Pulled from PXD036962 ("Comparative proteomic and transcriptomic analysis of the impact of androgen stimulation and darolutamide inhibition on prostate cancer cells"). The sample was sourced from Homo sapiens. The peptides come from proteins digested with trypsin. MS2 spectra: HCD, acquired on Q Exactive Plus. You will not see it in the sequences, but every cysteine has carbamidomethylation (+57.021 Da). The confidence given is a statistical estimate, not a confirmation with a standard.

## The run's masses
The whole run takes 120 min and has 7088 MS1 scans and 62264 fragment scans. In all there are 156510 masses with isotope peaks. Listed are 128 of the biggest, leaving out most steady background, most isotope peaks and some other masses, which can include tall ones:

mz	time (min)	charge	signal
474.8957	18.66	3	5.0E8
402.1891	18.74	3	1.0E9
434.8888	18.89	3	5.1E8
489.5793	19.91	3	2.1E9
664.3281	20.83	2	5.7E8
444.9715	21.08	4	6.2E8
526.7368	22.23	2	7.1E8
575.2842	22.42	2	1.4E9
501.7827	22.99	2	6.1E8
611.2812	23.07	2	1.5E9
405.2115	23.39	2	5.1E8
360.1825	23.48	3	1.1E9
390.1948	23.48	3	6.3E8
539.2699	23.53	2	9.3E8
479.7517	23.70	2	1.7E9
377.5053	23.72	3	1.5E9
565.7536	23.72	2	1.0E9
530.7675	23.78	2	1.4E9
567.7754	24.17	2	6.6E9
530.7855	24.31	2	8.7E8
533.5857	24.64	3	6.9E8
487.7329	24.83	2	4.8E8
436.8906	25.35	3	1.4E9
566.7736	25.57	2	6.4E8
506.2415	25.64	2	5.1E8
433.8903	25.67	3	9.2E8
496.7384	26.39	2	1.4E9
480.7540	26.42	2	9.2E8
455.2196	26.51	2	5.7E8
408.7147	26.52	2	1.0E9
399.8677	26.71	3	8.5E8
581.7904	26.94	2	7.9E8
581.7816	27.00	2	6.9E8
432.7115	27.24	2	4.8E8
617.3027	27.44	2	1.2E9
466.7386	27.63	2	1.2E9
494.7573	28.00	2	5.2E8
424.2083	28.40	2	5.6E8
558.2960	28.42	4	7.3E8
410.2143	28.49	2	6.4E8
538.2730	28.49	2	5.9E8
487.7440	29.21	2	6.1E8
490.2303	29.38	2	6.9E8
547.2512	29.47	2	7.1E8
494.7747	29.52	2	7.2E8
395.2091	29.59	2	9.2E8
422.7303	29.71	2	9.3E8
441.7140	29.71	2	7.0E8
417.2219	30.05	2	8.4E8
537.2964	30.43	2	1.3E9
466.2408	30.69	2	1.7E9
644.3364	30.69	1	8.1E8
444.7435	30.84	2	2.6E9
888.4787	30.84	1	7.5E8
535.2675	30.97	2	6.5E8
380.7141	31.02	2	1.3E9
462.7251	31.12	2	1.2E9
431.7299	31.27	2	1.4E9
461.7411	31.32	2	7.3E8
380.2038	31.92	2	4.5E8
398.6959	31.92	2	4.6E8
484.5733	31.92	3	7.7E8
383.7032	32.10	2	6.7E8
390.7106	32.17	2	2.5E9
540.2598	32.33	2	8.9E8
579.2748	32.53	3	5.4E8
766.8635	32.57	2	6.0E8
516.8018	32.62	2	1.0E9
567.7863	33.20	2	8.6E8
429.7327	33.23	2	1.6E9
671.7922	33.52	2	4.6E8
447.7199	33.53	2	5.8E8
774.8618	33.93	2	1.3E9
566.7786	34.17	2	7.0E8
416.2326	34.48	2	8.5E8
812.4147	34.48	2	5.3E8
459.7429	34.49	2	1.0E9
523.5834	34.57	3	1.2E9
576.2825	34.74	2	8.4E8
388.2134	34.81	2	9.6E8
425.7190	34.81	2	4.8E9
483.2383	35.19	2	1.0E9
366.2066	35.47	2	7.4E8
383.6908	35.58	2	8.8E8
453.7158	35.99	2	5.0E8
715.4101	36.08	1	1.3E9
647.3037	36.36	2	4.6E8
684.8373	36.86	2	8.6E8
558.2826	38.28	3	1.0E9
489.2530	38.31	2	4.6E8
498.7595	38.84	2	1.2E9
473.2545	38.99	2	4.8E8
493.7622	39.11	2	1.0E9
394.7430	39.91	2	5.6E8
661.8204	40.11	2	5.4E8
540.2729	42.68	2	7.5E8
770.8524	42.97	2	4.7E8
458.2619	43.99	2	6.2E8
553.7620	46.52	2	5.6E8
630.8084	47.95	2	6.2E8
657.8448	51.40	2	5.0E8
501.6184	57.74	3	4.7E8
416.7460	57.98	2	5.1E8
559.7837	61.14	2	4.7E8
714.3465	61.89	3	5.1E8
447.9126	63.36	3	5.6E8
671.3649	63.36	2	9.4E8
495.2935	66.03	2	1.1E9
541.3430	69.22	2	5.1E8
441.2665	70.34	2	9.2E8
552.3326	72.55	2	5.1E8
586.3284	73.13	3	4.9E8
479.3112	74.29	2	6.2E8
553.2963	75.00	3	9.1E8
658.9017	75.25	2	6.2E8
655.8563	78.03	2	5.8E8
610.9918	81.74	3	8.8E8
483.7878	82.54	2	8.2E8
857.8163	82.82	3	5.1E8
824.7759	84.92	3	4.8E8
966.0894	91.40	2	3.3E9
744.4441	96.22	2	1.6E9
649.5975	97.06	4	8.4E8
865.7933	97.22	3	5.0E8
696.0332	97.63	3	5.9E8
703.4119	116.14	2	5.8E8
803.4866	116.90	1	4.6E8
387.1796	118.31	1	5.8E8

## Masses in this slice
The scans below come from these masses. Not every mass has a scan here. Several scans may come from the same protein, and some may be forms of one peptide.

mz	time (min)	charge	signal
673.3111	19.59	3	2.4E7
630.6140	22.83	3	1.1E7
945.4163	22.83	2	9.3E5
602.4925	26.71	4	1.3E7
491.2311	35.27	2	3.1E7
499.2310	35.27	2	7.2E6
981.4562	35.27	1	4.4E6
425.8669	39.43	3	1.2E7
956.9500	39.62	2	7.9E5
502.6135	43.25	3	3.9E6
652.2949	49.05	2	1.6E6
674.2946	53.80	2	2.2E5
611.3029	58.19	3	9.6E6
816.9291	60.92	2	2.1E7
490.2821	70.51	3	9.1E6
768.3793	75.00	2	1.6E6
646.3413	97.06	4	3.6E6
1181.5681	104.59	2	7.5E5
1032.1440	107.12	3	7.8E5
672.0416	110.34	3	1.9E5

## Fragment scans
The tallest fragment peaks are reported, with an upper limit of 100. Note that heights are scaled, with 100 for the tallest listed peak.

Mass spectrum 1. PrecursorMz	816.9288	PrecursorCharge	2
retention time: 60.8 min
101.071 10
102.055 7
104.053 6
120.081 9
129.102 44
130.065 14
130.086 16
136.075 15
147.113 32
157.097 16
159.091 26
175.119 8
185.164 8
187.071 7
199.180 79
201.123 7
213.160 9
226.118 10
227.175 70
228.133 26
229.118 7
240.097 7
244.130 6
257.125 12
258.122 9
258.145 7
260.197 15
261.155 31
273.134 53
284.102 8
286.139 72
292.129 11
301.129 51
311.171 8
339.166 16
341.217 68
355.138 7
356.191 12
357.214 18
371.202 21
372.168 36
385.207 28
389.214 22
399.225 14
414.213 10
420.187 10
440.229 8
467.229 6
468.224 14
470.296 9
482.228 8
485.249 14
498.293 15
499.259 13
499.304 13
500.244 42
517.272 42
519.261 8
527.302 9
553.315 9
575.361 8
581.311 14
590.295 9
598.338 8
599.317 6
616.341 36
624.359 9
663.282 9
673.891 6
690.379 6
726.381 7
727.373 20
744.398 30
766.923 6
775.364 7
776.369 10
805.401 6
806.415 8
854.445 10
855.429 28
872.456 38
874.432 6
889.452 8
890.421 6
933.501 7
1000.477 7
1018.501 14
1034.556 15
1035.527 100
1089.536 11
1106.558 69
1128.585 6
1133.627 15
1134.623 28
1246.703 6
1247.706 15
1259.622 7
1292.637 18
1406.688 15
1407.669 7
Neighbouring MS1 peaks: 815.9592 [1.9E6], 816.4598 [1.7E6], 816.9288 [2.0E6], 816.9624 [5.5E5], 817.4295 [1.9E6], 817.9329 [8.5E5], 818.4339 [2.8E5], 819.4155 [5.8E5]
Fragment matches: {"y1": 147.113, "y2": 261.155, "y3": 389.214, "y4": 517.272, "y5": 616.341, "y6": 744.398, "y7": 872.456, "y8": 1035.527, "y9": 1106.558, "y10": 1292.637, "y11": 1406.688, "b2": 227.175, "b3": 341.217, "b4": 527.302, "b5": 598.338, "b7": 889.452, "y1-H2O": 129.102, "y1-NH3": 130.086, "y2-NH3": 244.130, "y3-H2O": 371.202, "y4-H2O": 499.259, "y4-NH3": 500.244, "y5-NH3": 599.317, "y6-NH3": 727.373, "y7-NH3": 855.429, "y8-NH3": 1018.501, "y9-NH3": 1089.536, "b5-NH3": 581.311, "a2": 199.180, "a4": 499.304, "internal LN": 228.133, "internal QQ": 257.125, "internal WA": 258.122, "internal NW-CO": 273.134, "internal YQ": 292.129, "internal NW": 301.129, "internal QQV": 356.191, "internal NWA": 372.168, "internal LNW": 414.213, "internal YQQ": 420.187, "internal LNWA": 485.249, "imm Q": 101.071, "imm Y": 136.075, "imm W": 159.091}
First choice: LLNWAYQQVQQNK
Assignment confidence: 99%
From: STEAP1 protein (STEAP1, Q9UHE8) (or a close relative)

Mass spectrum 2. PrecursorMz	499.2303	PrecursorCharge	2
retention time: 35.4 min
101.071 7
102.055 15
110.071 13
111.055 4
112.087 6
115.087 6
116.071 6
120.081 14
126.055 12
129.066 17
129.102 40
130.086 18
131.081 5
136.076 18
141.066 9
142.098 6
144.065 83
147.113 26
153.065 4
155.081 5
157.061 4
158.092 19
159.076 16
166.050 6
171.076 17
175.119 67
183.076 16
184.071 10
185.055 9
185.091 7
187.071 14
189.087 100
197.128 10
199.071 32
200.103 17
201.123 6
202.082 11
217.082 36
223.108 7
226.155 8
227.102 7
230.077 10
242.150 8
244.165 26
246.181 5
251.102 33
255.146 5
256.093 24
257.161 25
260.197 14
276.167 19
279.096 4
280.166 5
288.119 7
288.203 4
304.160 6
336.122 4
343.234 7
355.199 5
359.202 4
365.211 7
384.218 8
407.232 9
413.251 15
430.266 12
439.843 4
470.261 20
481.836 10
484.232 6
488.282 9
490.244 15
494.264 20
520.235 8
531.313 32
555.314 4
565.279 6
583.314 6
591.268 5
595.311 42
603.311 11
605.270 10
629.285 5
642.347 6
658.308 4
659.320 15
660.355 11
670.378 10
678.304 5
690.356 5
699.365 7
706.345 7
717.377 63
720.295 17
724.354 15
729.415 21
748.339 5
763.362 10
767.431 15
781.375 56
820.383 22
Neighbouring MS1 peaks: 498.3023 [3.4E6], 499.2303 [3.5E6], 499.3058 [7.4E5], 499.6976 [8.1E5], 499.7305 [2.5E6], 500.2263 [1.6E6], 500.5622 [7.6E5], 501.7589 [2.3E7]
Fragment matches: {"y1": 147.113, "y2": 260.197, "y3": 407.232, "y4": 494.264, "y5": 595.311, "y6": 724.354, "y7": 781.375, "b2": 217.082, "y1-H2O": 129.102, "y1-NH3": 130.086, "y3-CH4SO": 343.234, "y4-CH4SO": 430.266, "y5-CH4SO": 531.313, "y6-CH4SO": 660.355, "y6-H2O": 706.345, "y7-CH4SO": 717.377, "y7-H2O": 763.362, "b2-H2O": 199.071, "b3-H2O": 256.093, "a2": 189.087, "internal TGE": 288.119, "internal TSM(+15.99)": 336.122, "imm E": 102.055}
First choice: DTGETSM(+15.99)LK
Assignment confidence: 99%
From: STEAP1 protein (STEAP1, Q9UHE8) (or a close relative)

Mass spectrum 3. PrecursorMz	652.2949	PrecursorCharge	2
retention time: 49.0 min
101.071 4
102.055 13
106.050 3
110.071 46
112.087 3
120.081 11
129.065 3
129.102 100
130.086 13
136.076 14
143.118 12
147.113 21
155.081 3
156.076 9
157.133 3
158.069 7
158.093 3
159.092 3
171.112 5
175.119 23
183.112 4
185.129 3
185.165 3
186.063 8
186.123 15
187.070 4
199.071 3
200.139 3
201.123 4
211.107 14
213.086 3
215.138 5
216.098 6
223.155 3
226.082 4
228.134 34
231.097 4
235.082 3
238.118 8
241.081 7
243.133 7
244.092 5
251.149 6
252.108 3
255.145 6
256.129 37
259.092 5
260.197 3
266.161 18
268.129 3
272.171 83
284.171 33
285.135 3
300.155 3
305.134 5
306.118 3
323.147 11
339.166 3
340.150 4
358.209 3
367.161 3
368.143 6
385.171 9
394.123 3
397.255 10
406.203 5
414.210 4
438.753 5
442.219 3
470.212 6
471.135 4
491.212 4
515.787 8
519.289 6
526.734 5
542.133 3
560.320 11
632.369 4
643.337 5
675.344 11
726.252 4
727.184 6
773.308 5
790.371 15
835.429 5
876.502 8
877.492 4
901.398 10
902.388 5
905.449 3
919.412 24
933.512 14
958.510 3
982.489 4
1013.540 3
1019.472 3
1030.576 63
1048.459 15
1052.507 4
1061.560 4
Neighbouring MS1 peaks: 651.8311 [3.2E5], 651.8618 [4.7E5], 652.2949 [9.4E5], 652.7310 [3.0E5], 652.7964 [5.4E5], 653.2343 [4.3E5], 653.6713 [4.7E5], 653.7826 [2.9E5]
Fragment matches: {"y1": 147.113, "y2": 284.171, "y3": 397.255, "y4": 560.320, "y5": 675.344, "y6": 790.371, "y7": 919.412, "y8": 1048.459, "b2": 256.129, "b3": 385.171, "y1-H2O": 129.102, "y1-NH3": 130.086, "y2-H2O": 266.161, "y7-H2O": 901.398, "y7-NH3": 902.388, "b2-H2O": 238.118, "b3-H2O": 367.161, "b3-NH3": 368.143, "b6-H2O": 726.252, "a2": 228.134, "internal DDY": 394.123, "internal YLH": 414.210, "imm E": 102.055, "imm H": 110.071, "imm Y": 136.076}
First choice: (+27.99)-NLEEDDYLHK
Assignment confidence: 80%
From: STEAP1 protein (STEAP1, Q9UHE8), if the peptide is right

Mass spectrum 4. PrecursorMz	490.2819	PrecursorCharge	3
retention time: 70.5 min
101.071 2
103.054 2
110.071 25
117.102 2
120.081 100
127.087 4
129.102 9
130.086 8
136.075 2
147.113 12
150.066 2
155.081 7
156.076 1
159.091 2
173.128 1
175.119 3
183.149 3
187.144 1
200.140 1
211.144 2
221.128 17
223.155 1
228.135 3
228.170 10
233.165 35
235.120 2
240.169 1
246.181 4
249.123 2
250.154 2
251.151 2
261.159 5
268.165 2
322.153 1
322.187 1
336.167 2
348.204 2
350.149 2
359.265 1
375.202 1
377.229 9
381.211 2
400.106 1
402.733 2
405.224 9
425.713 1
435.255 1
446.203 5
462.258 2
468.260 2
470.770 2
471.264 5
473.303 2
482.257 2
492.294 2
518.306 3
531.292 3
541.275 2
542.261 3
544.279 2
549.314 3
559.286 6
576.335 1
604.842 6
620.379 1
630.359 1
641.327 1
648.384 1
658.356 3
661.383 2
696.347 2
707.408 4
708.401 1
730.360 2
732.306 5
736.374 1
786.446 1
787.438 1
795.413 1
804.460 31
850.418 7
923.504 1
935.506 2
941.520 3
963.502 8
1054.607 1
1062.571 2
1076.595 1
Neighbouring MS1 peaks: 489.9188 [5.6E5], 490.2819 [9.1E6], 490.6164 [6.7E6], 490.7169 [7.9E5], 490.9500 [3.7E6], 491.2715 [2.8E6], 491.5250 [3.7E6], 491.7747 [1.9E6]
Fragment matches: {"y1": 147.113, "y2": 246.181, "y3": 359.265, "y4": 473.303, "y5": 620.379, "y6": 707.408, "y7": 804.460, "y7++": 402.733, "y8": 941.520, "y8++": 471.264, "y9": 1054.607, "y10++": 576.335, "y11++": 604.842, "y12++": 661.383, "b2": 261.159, "y1-H2O": 129.102, "y1-NH3": 130.086, "y2-H2O": 228.170, "y7-H2O": 786.446, "y7-NH3": 787.438, "y8-H2O": 923.504, "y8-H2O++": 462.258, "a2": 233.165, "internal GP-CO": 127.087, "internal GP": 155.081, "internal PL-CO": 183.149, "internal PL": 211.144, "internal LH-CO": 223.155, "internal HP": 235.120, "internal LH": 251.151, "internal LGP": 268.165, "internal HPS": 322.153, "internal PLH": 348.204, "internal FNL": 375.202, "internal GPLH": 405.224, "internal PSFN": 446.203, "internal PSFNL": 559.286, "internal PSFNLV": 658.356, "imm H": 110.071, "imm F": 120.081}
First choice: FLGPLHPSFNLVK
Assignment confidence: 99%
From: Patatin-like phospholipase domain-containing protein 2 (PNPLA2, Q96AD5)
Probable second peptide in the scan: VQPTHVIHLAAM(+15.99)VGGLFR, charge 4, m/z 491.28; its peaks: y1 175.119, b2 228.135, y2 322.187, y4 492.294, y5 549.314, y6 648.384, y7 795.413

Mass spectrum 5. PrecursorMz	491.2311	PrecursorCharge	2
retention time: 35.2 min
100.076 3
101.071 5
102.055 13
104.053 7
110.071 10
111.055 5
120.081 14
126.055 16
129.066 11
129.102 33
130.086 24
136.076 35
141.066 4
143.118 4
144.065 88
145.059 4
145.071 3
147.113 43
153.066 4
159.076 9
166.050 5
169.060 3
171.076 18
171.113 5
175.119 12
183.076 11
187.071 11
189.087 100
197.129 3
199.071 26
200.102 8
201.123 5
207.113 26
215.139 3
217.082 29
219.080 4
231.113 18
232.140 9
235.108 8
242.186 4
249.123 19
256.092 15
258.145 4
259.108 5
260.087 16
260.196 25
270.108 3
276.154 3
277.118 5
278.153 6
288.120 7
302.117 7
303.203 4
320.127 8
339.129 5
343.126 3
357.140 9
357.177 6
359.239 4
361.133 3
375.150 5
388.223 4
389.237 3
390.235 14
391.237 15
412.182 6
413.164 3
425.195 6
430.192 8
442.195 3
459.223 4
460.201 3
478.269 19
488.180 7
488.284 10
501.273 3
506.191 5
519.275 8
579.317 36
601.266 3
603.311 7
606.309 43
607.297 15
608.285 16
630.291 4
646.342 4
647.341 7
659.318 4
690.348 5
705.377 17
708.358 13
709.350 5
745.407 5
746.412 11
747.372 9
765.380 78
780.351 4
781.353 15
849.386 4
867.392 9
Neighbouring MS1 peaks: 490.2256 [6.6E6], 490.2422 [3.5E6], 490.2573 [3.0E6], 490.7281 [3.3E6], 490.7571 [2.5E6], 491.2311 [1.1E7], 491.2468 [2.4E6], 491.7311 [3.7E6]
Relative to scan 2, the neutral mass is about 16.00 Da lighter. Recurring here: that scan's b2, y1 and y2. Shifted by that mass: scan 2's y3 to 391.237, y4 to 478.269, y5 to 579.317, y6 to 708.358, y7 to 765.380.
Fragment matches: {"y1": 147.113, "y2": 260.196, "y3": 391.237, "y4": 478.269, "y5": 579.317, "y6": 708.358, "y7": 765.380, "b2": 217.082, "y1-H2O": 129.102, "y1-NH3": 130.086, "y2-H2O": 242.186, "y6-H2O": 690.348, "y7-H2O": 747.372, "b2-H2O": 199.071, "b3-H2O": 256.092, "a2": 189.087, "internal TGE-H2O": 270.108, "internal TGE": 288.120, "internal TSM-H2O": 302.117, "internal TSM": 320.127, "internal GETS": 375.150, "imm E": 102.055, "imm M": 104.053}
First choice: DTGETSMLK
Assignment confidence: 99%
From: STEAP1 protein (STEAP1, Q9UHE8) (or a close relative)

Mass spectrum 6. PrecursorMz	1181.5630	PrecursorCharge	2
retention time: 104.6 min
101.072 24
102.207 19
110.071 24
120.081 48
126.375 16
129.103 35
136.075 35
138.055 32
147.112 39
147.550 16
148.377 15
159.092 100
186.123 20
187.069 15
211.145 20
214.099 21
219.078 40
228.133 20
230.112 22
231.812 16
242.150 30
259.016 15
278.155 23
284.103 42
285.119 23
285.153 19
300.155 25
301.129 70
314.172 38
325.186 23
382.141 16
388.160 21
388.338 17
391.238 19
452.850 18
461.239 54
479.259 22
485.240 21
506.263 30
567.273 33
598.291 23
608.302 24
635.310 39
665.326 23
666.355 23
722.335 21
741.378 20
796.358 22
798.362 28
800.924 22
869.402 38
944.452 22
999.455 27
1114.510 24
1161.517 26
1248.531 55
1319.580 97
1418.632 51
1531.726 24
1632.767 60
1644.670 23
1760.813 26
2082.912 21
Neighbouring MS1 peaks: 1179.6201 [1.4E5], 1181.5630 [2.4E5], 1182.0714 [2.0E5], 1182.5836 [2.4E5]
Fragment matches: {"y1": 147.112, "y2": 278.155, "y3": 391.238, "y4": 506.263, "y5": 635.310, "y6": 798.362, "y7": 869.402, "y9": 1161.517, "y10": 1248.531, "y11": 1319.580, "y12": 1418.632, "y13": 1531.726, "y14": 1632.767, "y15": 1760.813, "b2": 301.129, "b3": 388.160, "y1-H2O": 129.103, "b2-NH3": 284.103, "internal QT": 230.112, "internal LQ": 242.150, "imm Q": 101.072, "imm Y": 136.075, "imm W": 159.092}
First choice: WNSTLQTLVASYEAYEDLMK
Assignment confidence: 99%
From: Tyrosine-protein phosphatase non-receptor type 23 (PTPN23, Q9H3S7)

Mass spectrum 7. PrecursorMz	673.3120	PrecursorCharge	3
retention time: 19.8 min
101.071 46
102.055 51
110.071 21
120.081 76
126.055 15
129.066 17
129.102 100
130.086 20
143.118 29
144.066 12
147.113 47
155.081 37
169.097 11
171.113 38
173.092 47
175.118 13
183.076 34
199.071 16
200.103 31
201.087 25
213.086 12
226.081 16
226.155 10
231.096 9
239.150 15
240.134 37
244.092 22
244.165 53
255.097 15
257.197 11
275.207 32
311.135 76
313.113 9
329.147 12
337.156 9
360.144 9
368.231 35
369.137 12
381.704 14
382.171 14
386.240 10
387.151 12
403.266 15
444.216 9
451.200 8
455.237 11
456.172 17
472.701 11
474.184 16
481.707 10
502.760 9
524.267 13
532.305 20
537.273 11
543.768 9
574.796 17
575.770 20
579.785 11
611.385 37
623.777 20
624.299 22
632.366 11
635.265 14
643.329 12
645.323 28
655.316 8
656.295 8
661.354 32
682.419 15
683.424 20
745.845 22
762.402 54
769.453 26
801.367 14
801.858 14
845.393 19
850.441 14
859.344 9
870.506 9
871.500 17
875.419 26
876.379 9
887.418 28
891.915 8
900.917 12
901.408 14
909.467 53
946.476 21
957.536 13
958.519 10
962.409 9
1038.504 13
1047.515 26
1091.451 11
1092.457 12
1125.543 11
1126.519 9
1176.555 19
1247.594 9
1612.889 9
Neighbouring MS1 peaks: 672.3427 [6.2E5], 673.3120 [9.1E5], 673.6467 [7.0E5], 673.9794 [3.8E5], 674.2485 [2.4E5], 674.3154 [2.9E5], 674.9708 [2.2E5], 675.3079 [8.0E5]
Fragment matches: {"y1": 147.113, "y2": 275.207, "y3": 403.266, "y4": 532.305, "y5": 661.354, "y6": 762.402, "y6++": 381.704, "y7": 909.467, "y7++": 455.237, "y8": 1038.504, "y9": 1125.543, "y12++": 745.845, "y14++": 845.393, "b2": 201.087, "b3": 329.147, "y1-H2O": 129.102, "y1-NH3": 130.086, "y2-H2O": 257.197, "y3-NH3": 386.240, "y13-NH3++": 801.367, "y15-NH3++": 900.917, "b2-H2O": 183.076, "b3-H2O": 311.135, "b4-H2O": 382.171, "b9-H2O": 962.409, "b9-H2O++": 481.707, "b10-H2O": 1091.451, "a1": 102.055, "a2": 173.092, "internal EEQ-H2O": 369.137, "internal EEQ": 387.151, "imm Q": 101.071, "imm H": 110.071, "imm F": 120.081, "b10-H2O M+1": 1092.457}
First choice: EAQAQHNNSEFTEEQKK
Assignment confidence: 99%
From: Axin interactor, dorsalization-associated protein (AIDA, Q96BJ3)

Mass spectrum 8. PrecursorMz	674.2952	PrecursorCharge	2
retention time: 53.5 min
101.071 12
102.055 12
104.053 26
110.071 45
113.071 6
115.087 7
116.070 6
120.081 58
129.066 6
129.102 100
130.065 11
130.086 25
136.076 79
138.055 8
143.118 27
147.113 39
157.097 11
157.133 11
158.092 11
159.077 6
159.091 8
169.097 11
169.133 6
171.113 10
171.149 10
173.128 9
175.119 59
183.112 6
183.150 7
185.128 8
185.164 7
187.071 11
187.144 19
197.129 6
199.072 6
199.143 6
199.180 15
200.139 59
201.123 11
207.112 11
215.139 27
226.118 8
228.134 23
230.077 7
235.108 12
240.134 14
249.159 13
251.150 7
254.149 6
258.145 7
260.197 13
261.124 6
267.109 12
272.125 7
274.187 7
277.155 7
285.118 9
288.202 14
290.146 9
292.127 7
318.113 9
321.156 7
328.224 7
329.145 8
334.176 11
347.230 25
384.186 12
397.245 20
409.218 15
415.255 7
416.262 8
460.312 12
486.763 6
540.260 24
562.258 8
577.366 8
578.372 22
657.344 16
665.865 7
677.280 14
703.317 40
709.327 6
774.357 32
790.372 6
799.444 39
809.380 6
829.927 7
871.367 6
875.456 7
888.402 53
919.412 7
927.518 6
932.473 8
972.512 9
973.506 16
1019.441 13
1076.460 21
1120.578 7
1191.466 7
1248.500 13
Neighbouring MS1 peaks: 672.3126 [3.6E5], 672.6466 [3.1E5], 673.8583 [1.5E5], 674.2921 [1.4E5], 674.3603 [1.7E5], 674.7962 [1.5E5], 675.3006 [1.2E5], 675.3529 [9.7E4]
Fragment matches: {"y1": 175.119, "y3": 409.218, "y4": 540.260, "y5": 703.317, "y6": 774.357, "y7": 888.402, "y8": 1019.441, "y9": 1076.460, "y11": 1248.500, "b2": 157.097, "b3": 272.125, "b4": 329.145, "y1-NH3": 158.092, "y2-NH3": 321.156, "y7-NH3": 871.367, "a2": 129.102, "internal GDG": 230.077, "imm M": 104.053, "imm Y": 136.076}
First choice: VGDGMNAYMAYR
Assignment confidence: 99%
From: Sorting nexin-2 (SNX2, O60749)

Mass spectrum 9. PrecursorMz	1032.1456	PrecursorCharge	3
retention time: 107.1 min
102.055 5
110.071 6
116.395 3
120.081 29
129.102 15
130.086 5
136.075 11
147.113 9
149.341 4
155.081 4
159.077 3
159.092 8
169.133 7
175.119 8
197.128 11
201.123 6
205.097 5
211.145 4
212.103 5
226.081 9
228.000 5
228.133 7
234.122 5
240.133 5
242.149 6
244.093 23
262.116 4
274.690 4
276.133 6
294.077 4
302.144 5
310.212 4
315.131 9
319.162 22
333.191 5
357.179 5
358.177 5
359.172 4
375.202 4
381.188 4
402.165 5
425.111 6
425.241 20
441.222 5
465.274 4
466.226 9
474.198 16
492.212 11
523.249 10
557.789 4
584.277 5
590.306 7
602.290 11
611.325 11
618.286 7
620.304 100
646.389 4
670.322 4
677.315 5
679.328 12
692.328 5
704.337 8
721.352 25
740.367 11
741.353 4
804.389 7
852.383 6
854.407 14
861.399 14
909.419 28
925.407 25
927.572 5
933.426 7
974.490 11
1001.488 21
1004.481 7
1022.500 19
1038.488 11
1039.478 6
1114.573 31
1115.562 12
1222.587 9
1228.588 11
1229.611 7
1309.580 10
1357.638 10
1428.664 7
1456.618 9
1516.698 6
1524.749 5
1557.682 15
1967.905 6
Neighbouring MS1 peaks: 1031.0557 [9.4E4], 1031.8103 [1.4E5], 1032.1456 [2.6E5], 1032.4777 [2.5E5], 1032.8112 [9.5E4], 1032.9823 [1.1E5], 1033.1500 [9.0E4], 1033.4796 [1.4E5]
Fragment matches: no ion series assigned
First choice: none found

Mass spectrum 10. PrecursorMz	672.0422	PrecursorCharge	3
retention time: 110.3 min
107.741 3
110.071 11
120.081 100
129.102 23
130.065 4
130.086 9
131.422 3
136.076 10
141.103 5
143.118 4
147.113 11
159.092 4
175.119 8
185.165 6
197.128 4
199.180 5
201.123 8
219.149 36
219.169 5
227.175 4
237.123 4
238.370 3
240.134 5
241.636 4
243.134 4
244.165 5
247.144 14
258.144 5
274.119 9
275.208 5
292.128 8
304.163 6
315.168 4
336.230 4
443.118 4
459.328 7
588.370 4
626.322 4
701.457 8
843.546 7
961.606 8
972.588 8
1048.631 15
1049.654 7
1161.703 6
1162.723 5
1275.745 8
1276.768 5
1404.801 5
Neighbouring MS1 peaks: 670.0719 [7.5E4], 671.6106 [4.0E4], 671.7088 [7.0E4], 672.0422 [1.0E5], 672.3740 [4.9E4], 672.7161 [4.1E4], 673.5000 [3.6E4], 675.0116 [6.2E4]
Fragment matches: {"y1": 147.113, "y2": 275.208, "y4": 459.328, "y5": 588.370, "y6": 701.457, "y8": 961.606, "y9": 1048.631, "y10": 1161.703, "y11": 1275.745, "y12": 1404.801, "b2": 247.144, "b3": 304.163, "y1-H2O": 129.102, "y1-NH3": 130.086, "a2": 219.149, "internal LL-CO": 199.180, "internal LS": 201.123, "internal LL": 227.175, "internal LE": 243.134, "internal FGS-H2O": 274.119, "internal FGS": 292.128, "internal NLS": 315.168, "imm F": 120.081}
First choice: VFGSFAENLSFLLEALKK with an M+1 precursor
Assignment confidence: 99%
From: Origin recognition complex subunit 4 (ORC4, O43929)

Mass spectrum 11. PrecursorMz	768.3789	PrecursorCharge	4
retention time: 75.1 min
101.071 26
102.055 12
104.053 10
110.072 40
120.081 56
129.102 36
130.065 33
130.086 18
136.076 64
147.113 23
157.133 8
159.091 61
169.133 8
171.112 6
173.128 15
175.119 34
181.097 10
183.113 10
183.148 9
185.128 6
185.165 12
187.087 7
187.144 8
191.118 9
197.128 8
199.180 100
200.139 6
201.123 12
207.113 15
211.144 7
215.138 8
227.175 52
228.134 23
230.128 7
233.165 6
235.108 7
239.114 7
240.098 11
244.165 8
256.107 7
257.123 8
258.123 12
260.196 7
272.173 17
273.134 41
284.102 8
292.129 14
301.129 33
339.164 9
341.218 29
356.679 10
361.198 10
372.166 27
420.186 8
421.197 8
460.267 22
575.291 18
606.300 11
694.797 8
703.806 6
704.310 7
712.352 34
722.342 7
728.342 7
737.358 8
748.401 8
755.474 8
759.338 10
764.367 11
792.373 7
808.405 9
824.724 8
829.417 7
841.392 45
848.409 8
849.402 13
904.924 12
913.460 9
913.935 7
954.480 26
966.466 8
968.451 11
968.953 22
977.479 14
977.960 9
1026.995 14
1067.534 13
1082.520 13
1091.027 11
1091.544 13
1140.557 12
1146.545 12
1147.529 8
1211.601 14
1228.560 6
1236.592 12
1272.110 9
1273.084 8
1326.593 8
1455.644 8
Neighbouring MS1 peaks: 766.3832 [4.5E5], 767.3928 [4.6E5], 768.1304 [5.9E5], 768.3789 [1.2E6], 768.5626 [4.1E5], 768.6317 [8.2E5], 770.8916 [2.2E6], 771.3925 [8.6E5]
Fragment matches: {"y1": 175.119, "y2": 361.198, "y3": 460.267, "y4": 575.291, "y5": 712.352, "y5++": 356.679, "y6": 841.392, "y6++": 421.197, "y7": 954.480, "y8": 1140.557, "y9": 1211.601, "y9++": 606.300, "y11": 1455.644, "y11++": 728.342, "y12++": 792.373, "y13++": 849.402, "y15++": 977.479, "y16++": 1026.995, "y17++": 1091.027, "y19++": 1236.592, "y19+++": 824.724, "y20++": 1272.110, "y20+++": 848.409, "b2": 227.175, "b3": 341.218, "y14-NH3++": 904.924, "y15-H2O++": 968.451, "y15-NH3++": 968.953, "y17-NH3++": 1082.520, "y18-NH3++": 1146.545, "a2": 199.180, "internal LN-CO": 200.139, "internal AY-CO": 207.113, "internal LN": 228.134, "internal WA-CO": 230.128, "internal AY": 235.108, "internal QQ": 257.123, "internal WA": 258.123, "internal NW-CO": 273.134, "internal YQ": 292.129, "internal NW": 301.129, "internal NWA": 372.166, "internal YQQ": 420.186, "imm Q": 101.071, "imm E": 102.055, "imm H": 110.072, "imm Y": 136.076, "imm W": 159.091}
First choice: LLNWAYQQVQQNKEDAWIEHDVWR with an M+1 precursor
Assignment confidence: 95%
From: STEAP1 protein (STEAP1, Q9UHE8) (or a close relative)

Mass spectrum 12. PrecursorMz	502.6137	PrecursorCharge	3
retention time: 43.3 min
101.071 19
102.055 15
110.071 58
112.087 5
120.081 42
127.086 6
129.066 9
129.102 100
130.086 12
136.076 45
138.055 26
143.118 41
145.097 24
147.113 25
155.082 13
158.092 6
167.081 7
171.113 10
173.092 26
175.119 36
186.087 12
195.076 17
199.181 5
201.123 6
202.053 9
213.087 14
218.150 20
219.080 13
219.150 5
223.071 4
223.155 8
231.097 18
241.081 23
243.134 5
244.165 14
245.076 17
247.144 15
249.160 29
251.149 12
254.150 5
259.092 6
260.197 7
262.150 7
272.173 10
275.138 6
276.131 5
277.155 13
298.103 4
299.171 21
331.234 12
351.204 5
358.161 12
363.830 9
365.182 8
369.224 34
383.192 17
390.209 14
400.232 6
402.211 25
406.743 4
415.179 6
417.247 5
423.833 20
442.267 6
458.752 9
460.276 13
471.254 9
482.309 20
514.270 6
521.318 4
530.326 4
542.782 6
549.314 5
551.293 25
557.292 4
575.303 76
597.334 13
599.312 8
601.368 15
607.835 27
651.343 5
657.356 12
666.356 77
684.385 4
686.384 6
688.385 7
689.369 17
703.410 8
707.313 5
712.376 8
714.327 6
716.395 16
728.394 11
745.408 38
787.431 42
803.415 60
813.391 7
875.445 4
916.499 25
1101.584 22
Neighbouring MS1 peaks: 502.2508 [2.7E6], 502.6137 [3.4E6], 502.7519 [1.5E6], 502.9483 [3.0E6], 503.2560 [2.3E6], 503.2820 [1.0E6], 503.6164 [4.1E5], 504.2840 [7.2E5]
Fragment matches: {"y1": 175.119, "y2": 262.150, "y3": 390.209, "y5": 666.356, "y6": 803.415, "y6++": 402.211, "y7": 916.499, "y7++": 458.752, "y9": 1101.584, "y9++": 551.293, "y10++": 607.835, "y11++": 689.369, "b6": 703.410, "y1-NH3": 158.092, "y8-NH3++": 514.270, "y9-NH3++": 542.782, "b2-NH3": 275.138, "b6-NH3": 686.384, "b11-H2O++": 657.356, "internal LGQ": 299.171, "imm Q": 101.071, "imm H": 110.071, "imm R-NH3": 112.087, "imm Y": 136.076}
First choice: KYLGQLHYLQSR
Assignment confidence: 99%
From: Tyrosine-protein phosphatase non-receptor type 23 (PTPN23, Q9H3S7)

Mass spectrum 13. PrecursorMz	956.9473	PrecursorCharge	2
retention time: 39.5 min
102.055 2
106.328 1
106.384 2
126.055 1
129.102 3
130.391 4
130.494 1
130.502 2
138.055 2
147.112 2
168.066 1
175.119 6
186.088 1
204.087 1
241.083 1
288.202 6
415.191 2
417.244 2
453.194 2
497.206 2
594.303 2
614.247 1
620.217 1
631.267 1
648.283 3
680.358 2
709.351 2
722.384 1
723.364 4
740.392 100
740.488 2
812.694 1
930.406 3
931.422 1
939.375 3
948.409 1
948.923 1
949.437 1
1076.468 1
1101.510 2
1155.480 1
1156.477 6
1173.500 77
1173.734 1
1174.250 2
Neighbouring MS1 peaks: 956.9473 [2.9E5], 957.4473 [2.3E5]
Fragment matches: {"y1": 175.119, "y2": 288.202, "y3": 417.244, "y6": 740.392, "b3": 415.191, "b5": 631.267, "b8": 930.406, "b11": 1173.500, "y6-H2O": 722.384, "y6-NH3": 723.364, "b11-H2O": 1155.480, "b11-NH3": 1156.477, "internal PPEE": 453.194, "imm E": 102.055}
First choice: REESEAVEAGDPPEELR
Assignment confidence: 90%
From: Tyrosine-protein phosphatase non-receptor type 23 (PTPN23, Q9H3S7)

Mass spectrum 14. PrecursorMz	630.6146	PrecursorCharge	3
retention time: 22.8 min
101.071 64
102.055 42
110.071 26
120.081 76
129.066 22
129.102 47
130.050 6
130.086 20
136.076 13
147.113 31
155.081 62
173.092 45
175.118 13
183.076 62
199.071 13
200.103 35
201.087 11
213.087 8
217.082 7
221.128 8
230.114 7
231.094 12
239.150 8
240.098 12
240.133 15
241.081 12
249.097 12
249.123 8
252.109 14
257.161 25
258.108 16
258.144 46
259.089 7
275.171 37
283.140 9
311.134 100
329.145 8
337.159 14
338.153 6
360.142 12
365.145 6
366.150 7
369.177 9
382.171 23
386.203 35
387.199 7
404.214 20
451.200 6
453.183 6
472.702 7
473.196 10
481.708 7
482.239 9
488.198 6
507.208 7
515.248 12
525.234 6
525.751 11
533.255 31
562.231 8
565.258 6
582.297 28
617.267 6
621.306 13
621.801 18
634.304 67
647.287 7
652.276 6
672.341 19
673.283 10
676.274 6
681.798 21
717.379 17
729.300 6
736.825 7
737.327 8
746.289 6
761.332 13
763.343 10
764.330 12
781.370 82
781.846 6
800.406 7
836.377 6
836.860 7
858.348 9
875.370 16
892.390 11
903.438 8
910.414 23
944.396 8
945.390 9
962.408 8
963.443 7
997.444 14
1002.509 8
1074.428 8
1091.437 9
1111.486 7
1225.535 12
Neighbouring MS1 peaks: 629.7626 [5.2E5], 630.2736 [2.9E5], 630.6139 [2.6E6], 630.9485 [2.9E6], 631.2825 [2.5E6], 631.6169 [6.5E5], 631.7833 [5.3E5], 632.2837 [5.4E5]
Against scan 7, this peptide measures about 128.09 Da lighter. The peaks in common include that scan's b2, b3 and y1. Shifted by that mass: that scan's y3 to 275.171 (y2 here), y4 to 404.214 (y3 here), y5 to 533.255 (y4 here), y6 to 634.304 (y5 here), y7 to 781.370 (y6 here).
Fragment matches: {"y1": 147.113, "y2": 275.171, "y3": 404.214, "y4": 533.255, "y5": 634.304, "y6": 781.370, "y7": 910.414, "y8": 997.444, "y9": 1111.486, "y10": 1225.535, "y11++": 681.798, "b2": 201.087, "b3": 329.145, "y1-H2O": 129.102, "y1-NH3": 130.086, "y2-H2O": 257.161, "y2-NH3": 258.144, "y3-H2O": 386.203, "y4-H2O": 515.248, "y11-NH3++": 673.283, "y12-H2O++": 736.825, "y14-H2O++": 836.377, "y14-NH3++": 836.860, "b2-H2O": 183.076, "b3-H2O": 311.134, "b4-H2O": 382.171, "b6-H2O": 647.287, "b7-H2O": 761.332, "b8-H2O": 875.370, "b9-H2O": 962.408, "b9-H2O++": 481.708, "a1": 102.055, "a2": 173.092, "internal SE-H2O": 199.071, "internal AQ": 200.103, "internal SE": 217.082, "internal FT-CO": 221.128, "internal EQ-CO": 230.114, "internal EQ-H2O": 240.098, "internal FT": 249.123, "internal HN": 252.109, "internal EQ": 258.108, "internal AQH": 337.159, "internal TEE": 360.142, "internal HNN": 366.150, "internal AQHN": 451.200, "internal HNNS": 453.183, "internal TEEQ": 488.198, "internal EFTE": 507.208, "imm Q": 101.071, "imm H": 110.071, "imm F": 120.081, "y12-H2O++ M+1": 737.327}
First choice: EAQAQHNNSEFTEEQK
Assignment confidence: 99%
From: Axin interactor, dorsalization-associated protein (AIDA, Q96BJ3)

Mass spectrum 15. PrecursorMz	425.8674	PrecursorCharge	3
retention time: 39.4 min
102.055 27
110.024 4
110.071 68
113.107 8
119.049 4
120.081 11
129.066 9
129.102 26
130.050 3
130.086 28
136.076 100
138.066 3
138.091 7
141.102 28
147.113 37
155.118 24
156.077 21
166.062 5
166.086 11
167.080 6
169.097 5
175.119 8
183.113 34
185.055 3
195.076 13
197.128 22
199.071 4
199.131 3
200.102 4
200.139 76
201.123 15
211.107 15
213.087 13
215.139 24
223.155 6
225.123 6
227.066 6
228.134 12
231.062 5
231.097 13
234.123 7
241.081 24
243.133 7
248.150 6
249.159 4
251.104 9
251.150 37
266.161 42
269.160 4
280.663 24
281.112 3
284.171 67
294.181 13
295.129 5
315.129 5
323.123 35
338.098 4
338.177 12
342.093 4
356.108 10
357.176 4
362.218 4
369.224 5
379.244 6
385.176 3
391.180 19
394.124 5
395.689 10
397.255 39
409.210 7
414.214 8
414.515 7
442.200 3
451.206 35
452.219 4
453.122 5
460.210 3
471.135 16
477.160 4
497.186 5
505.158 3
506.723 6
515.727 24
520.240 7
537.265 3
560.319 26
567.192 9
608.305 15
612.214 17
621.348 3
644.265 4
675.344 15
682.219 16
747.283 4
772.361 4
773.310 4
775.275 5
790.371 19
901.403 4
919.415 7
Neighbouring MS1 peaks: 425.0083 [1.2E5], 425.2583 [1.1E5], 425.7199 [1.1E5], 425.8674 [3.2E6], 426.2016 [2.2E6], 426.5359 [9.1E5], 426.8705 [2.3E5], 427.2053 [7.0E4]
Fragment matches: {"y1": 147.113, "y2": 284.171, "y3": 397.255, "y3++": 199.131, "y4": 560.319, "y4++": 280.663, "y5": 675.344, "y5++": 338.177, "y6": 790.371, "y6++": 395.689, "y7": 919.415, "y7++": 460.210, "b2": 228.134, "b3": 357.176, "y1-H2O": 129.102, "y1-NH3": 130.086, "y2-H2O": 266.161, "y3-H2O": 379.244, "y6-H2O": 772.361, "y7-H2O": 901.403, "y7-H2O++": 451.206, "y8-H2O++": 515.727, "b2-NH3": 211.107, "a2": 200.139, "internal LE-CO": 215.139, "internal LH-CO": 223.155, "internal LE-H2O": 225.123, "internal DD": 231.062, "internal LE": 243.133, "internal LH": 251.150, "internal DDY": 394.124, "internal YLH": 414.214, "imm E": 102.055, "imm H": 110.071, "imm Y": 136.076}
First choice: NLEEDDYLHK
Assignment confidence: 99%
From: STEAP1 protein (STEAP1, Q9UHE8)

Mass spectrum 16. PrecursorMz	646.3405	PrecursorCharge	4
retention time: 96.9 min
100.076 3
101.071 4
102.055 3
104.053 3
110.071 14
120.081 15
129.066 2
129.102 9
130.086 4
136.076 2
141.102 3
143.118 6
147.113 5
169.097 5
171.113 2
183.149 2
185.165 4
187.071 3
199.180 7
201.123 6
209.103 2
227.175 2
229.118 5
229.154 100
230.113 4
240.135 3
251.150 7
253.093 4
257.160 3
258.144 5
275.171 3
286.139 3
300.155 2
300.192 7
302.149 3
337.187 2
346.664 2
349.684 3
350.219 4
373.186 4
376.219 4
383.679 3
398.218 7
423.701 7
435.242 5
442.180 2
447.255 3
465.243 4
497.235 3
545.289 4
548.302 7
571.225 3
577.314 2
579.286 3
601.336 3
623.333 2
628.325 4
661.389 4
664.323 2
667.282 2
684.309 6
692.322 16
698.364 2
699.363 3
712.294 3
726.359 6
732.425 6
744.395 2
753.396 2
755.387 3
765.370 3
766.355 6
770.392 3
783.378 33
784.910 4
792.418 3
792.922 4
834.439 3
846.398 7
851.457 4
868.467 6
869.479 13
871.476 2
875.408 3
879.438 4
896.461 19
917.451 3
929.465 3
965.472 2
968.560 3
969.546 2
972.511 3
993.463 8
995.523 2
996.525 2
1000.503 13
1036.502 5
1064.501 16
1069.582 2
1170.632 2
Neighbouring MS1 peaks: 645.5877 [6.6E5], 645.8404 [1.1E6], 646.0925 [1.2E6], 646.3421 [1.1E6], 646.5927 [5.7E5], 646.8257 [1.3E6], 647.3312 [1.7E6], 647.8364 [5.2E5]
Fragment matches: no ion series assigned
First choice: no confident match

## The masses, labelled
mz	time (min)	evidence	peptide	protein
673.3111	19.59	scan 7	EAQAQHNNSEFTEEQKK	AIDA
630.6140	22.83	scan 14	EAQAQHNNSEFTEEQK	AIDA
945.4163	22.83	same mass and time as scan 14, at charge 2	EAQAQHNNSEFTEEQK	AIDA
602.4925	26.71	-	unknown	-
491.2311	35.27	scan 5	DTGETSMLK	STEAP1 (or a close relative)
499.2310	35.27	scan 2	DTGETSM(+15.99)LK	STEAP1 (or a close relative)
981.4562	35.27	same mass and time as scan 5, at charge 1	DTGETSMLK	STEAP1 (or a close relative)
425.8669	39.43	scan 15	NLEEDDYLHK	STEAP1
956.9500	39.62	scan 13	REESEAVEAGDPPEELR	PTPN23
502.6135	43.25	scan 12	KYLGQLHYLQSR	PTPN23
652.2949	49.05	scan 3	(+27.99)-NLEEDDYLHK (uncertain)	STEAP1, if the peptide is right
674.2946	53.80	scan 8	VGDGMNAYMAYR	SNX2
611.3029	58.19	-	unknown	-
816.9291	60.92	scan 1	LLNWAYQQVQQNK	STEAP1 (or a close relative)
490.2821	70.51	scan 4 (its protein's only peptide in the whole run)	FLGPLHPSFNLVK	PNPLA2 (rests on one peptide)
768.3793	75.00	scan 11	LLNWAYQQVQQNKEDAWIEHDVWR with an M+1 precursor	STEAP1 (or a close relative)
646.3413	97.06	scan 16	unknown	-
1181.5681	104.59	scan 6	WNSTLQTLVASYEAYEDLMK	PTPN23
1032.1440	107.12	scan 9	unknown	-
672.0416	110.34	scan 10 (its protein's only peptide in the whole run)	VFGSFAENLSFLLEALKK with an M+1 precursor	ORC4 (rests on one peptide)

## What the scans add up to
- Scans 1, 2, 5, 11 and 15: 4 peptides of STEAP1 protein (STEAP1, Q9UHE8). These scans cover residues 21-39 and 192-215 of its 339 residues. 3 of the peptides could also come from a close relative. Scan 3 may belong here too.
- Scans 6, 12 and 13: 3 peptides of Tyrosine-protein phosphatase non-receptor type 23 (PTPN23, Q9H3S7). These scans cover residues 70-81, 651-670 and 730-746 of its 1636 residues.
- Scans 7 and 14: 2 peptides of Axin interactor, dorsalization-associated protein (AIDA, Q96BJ3). These scans cover residues 45-61 of its 306 residues.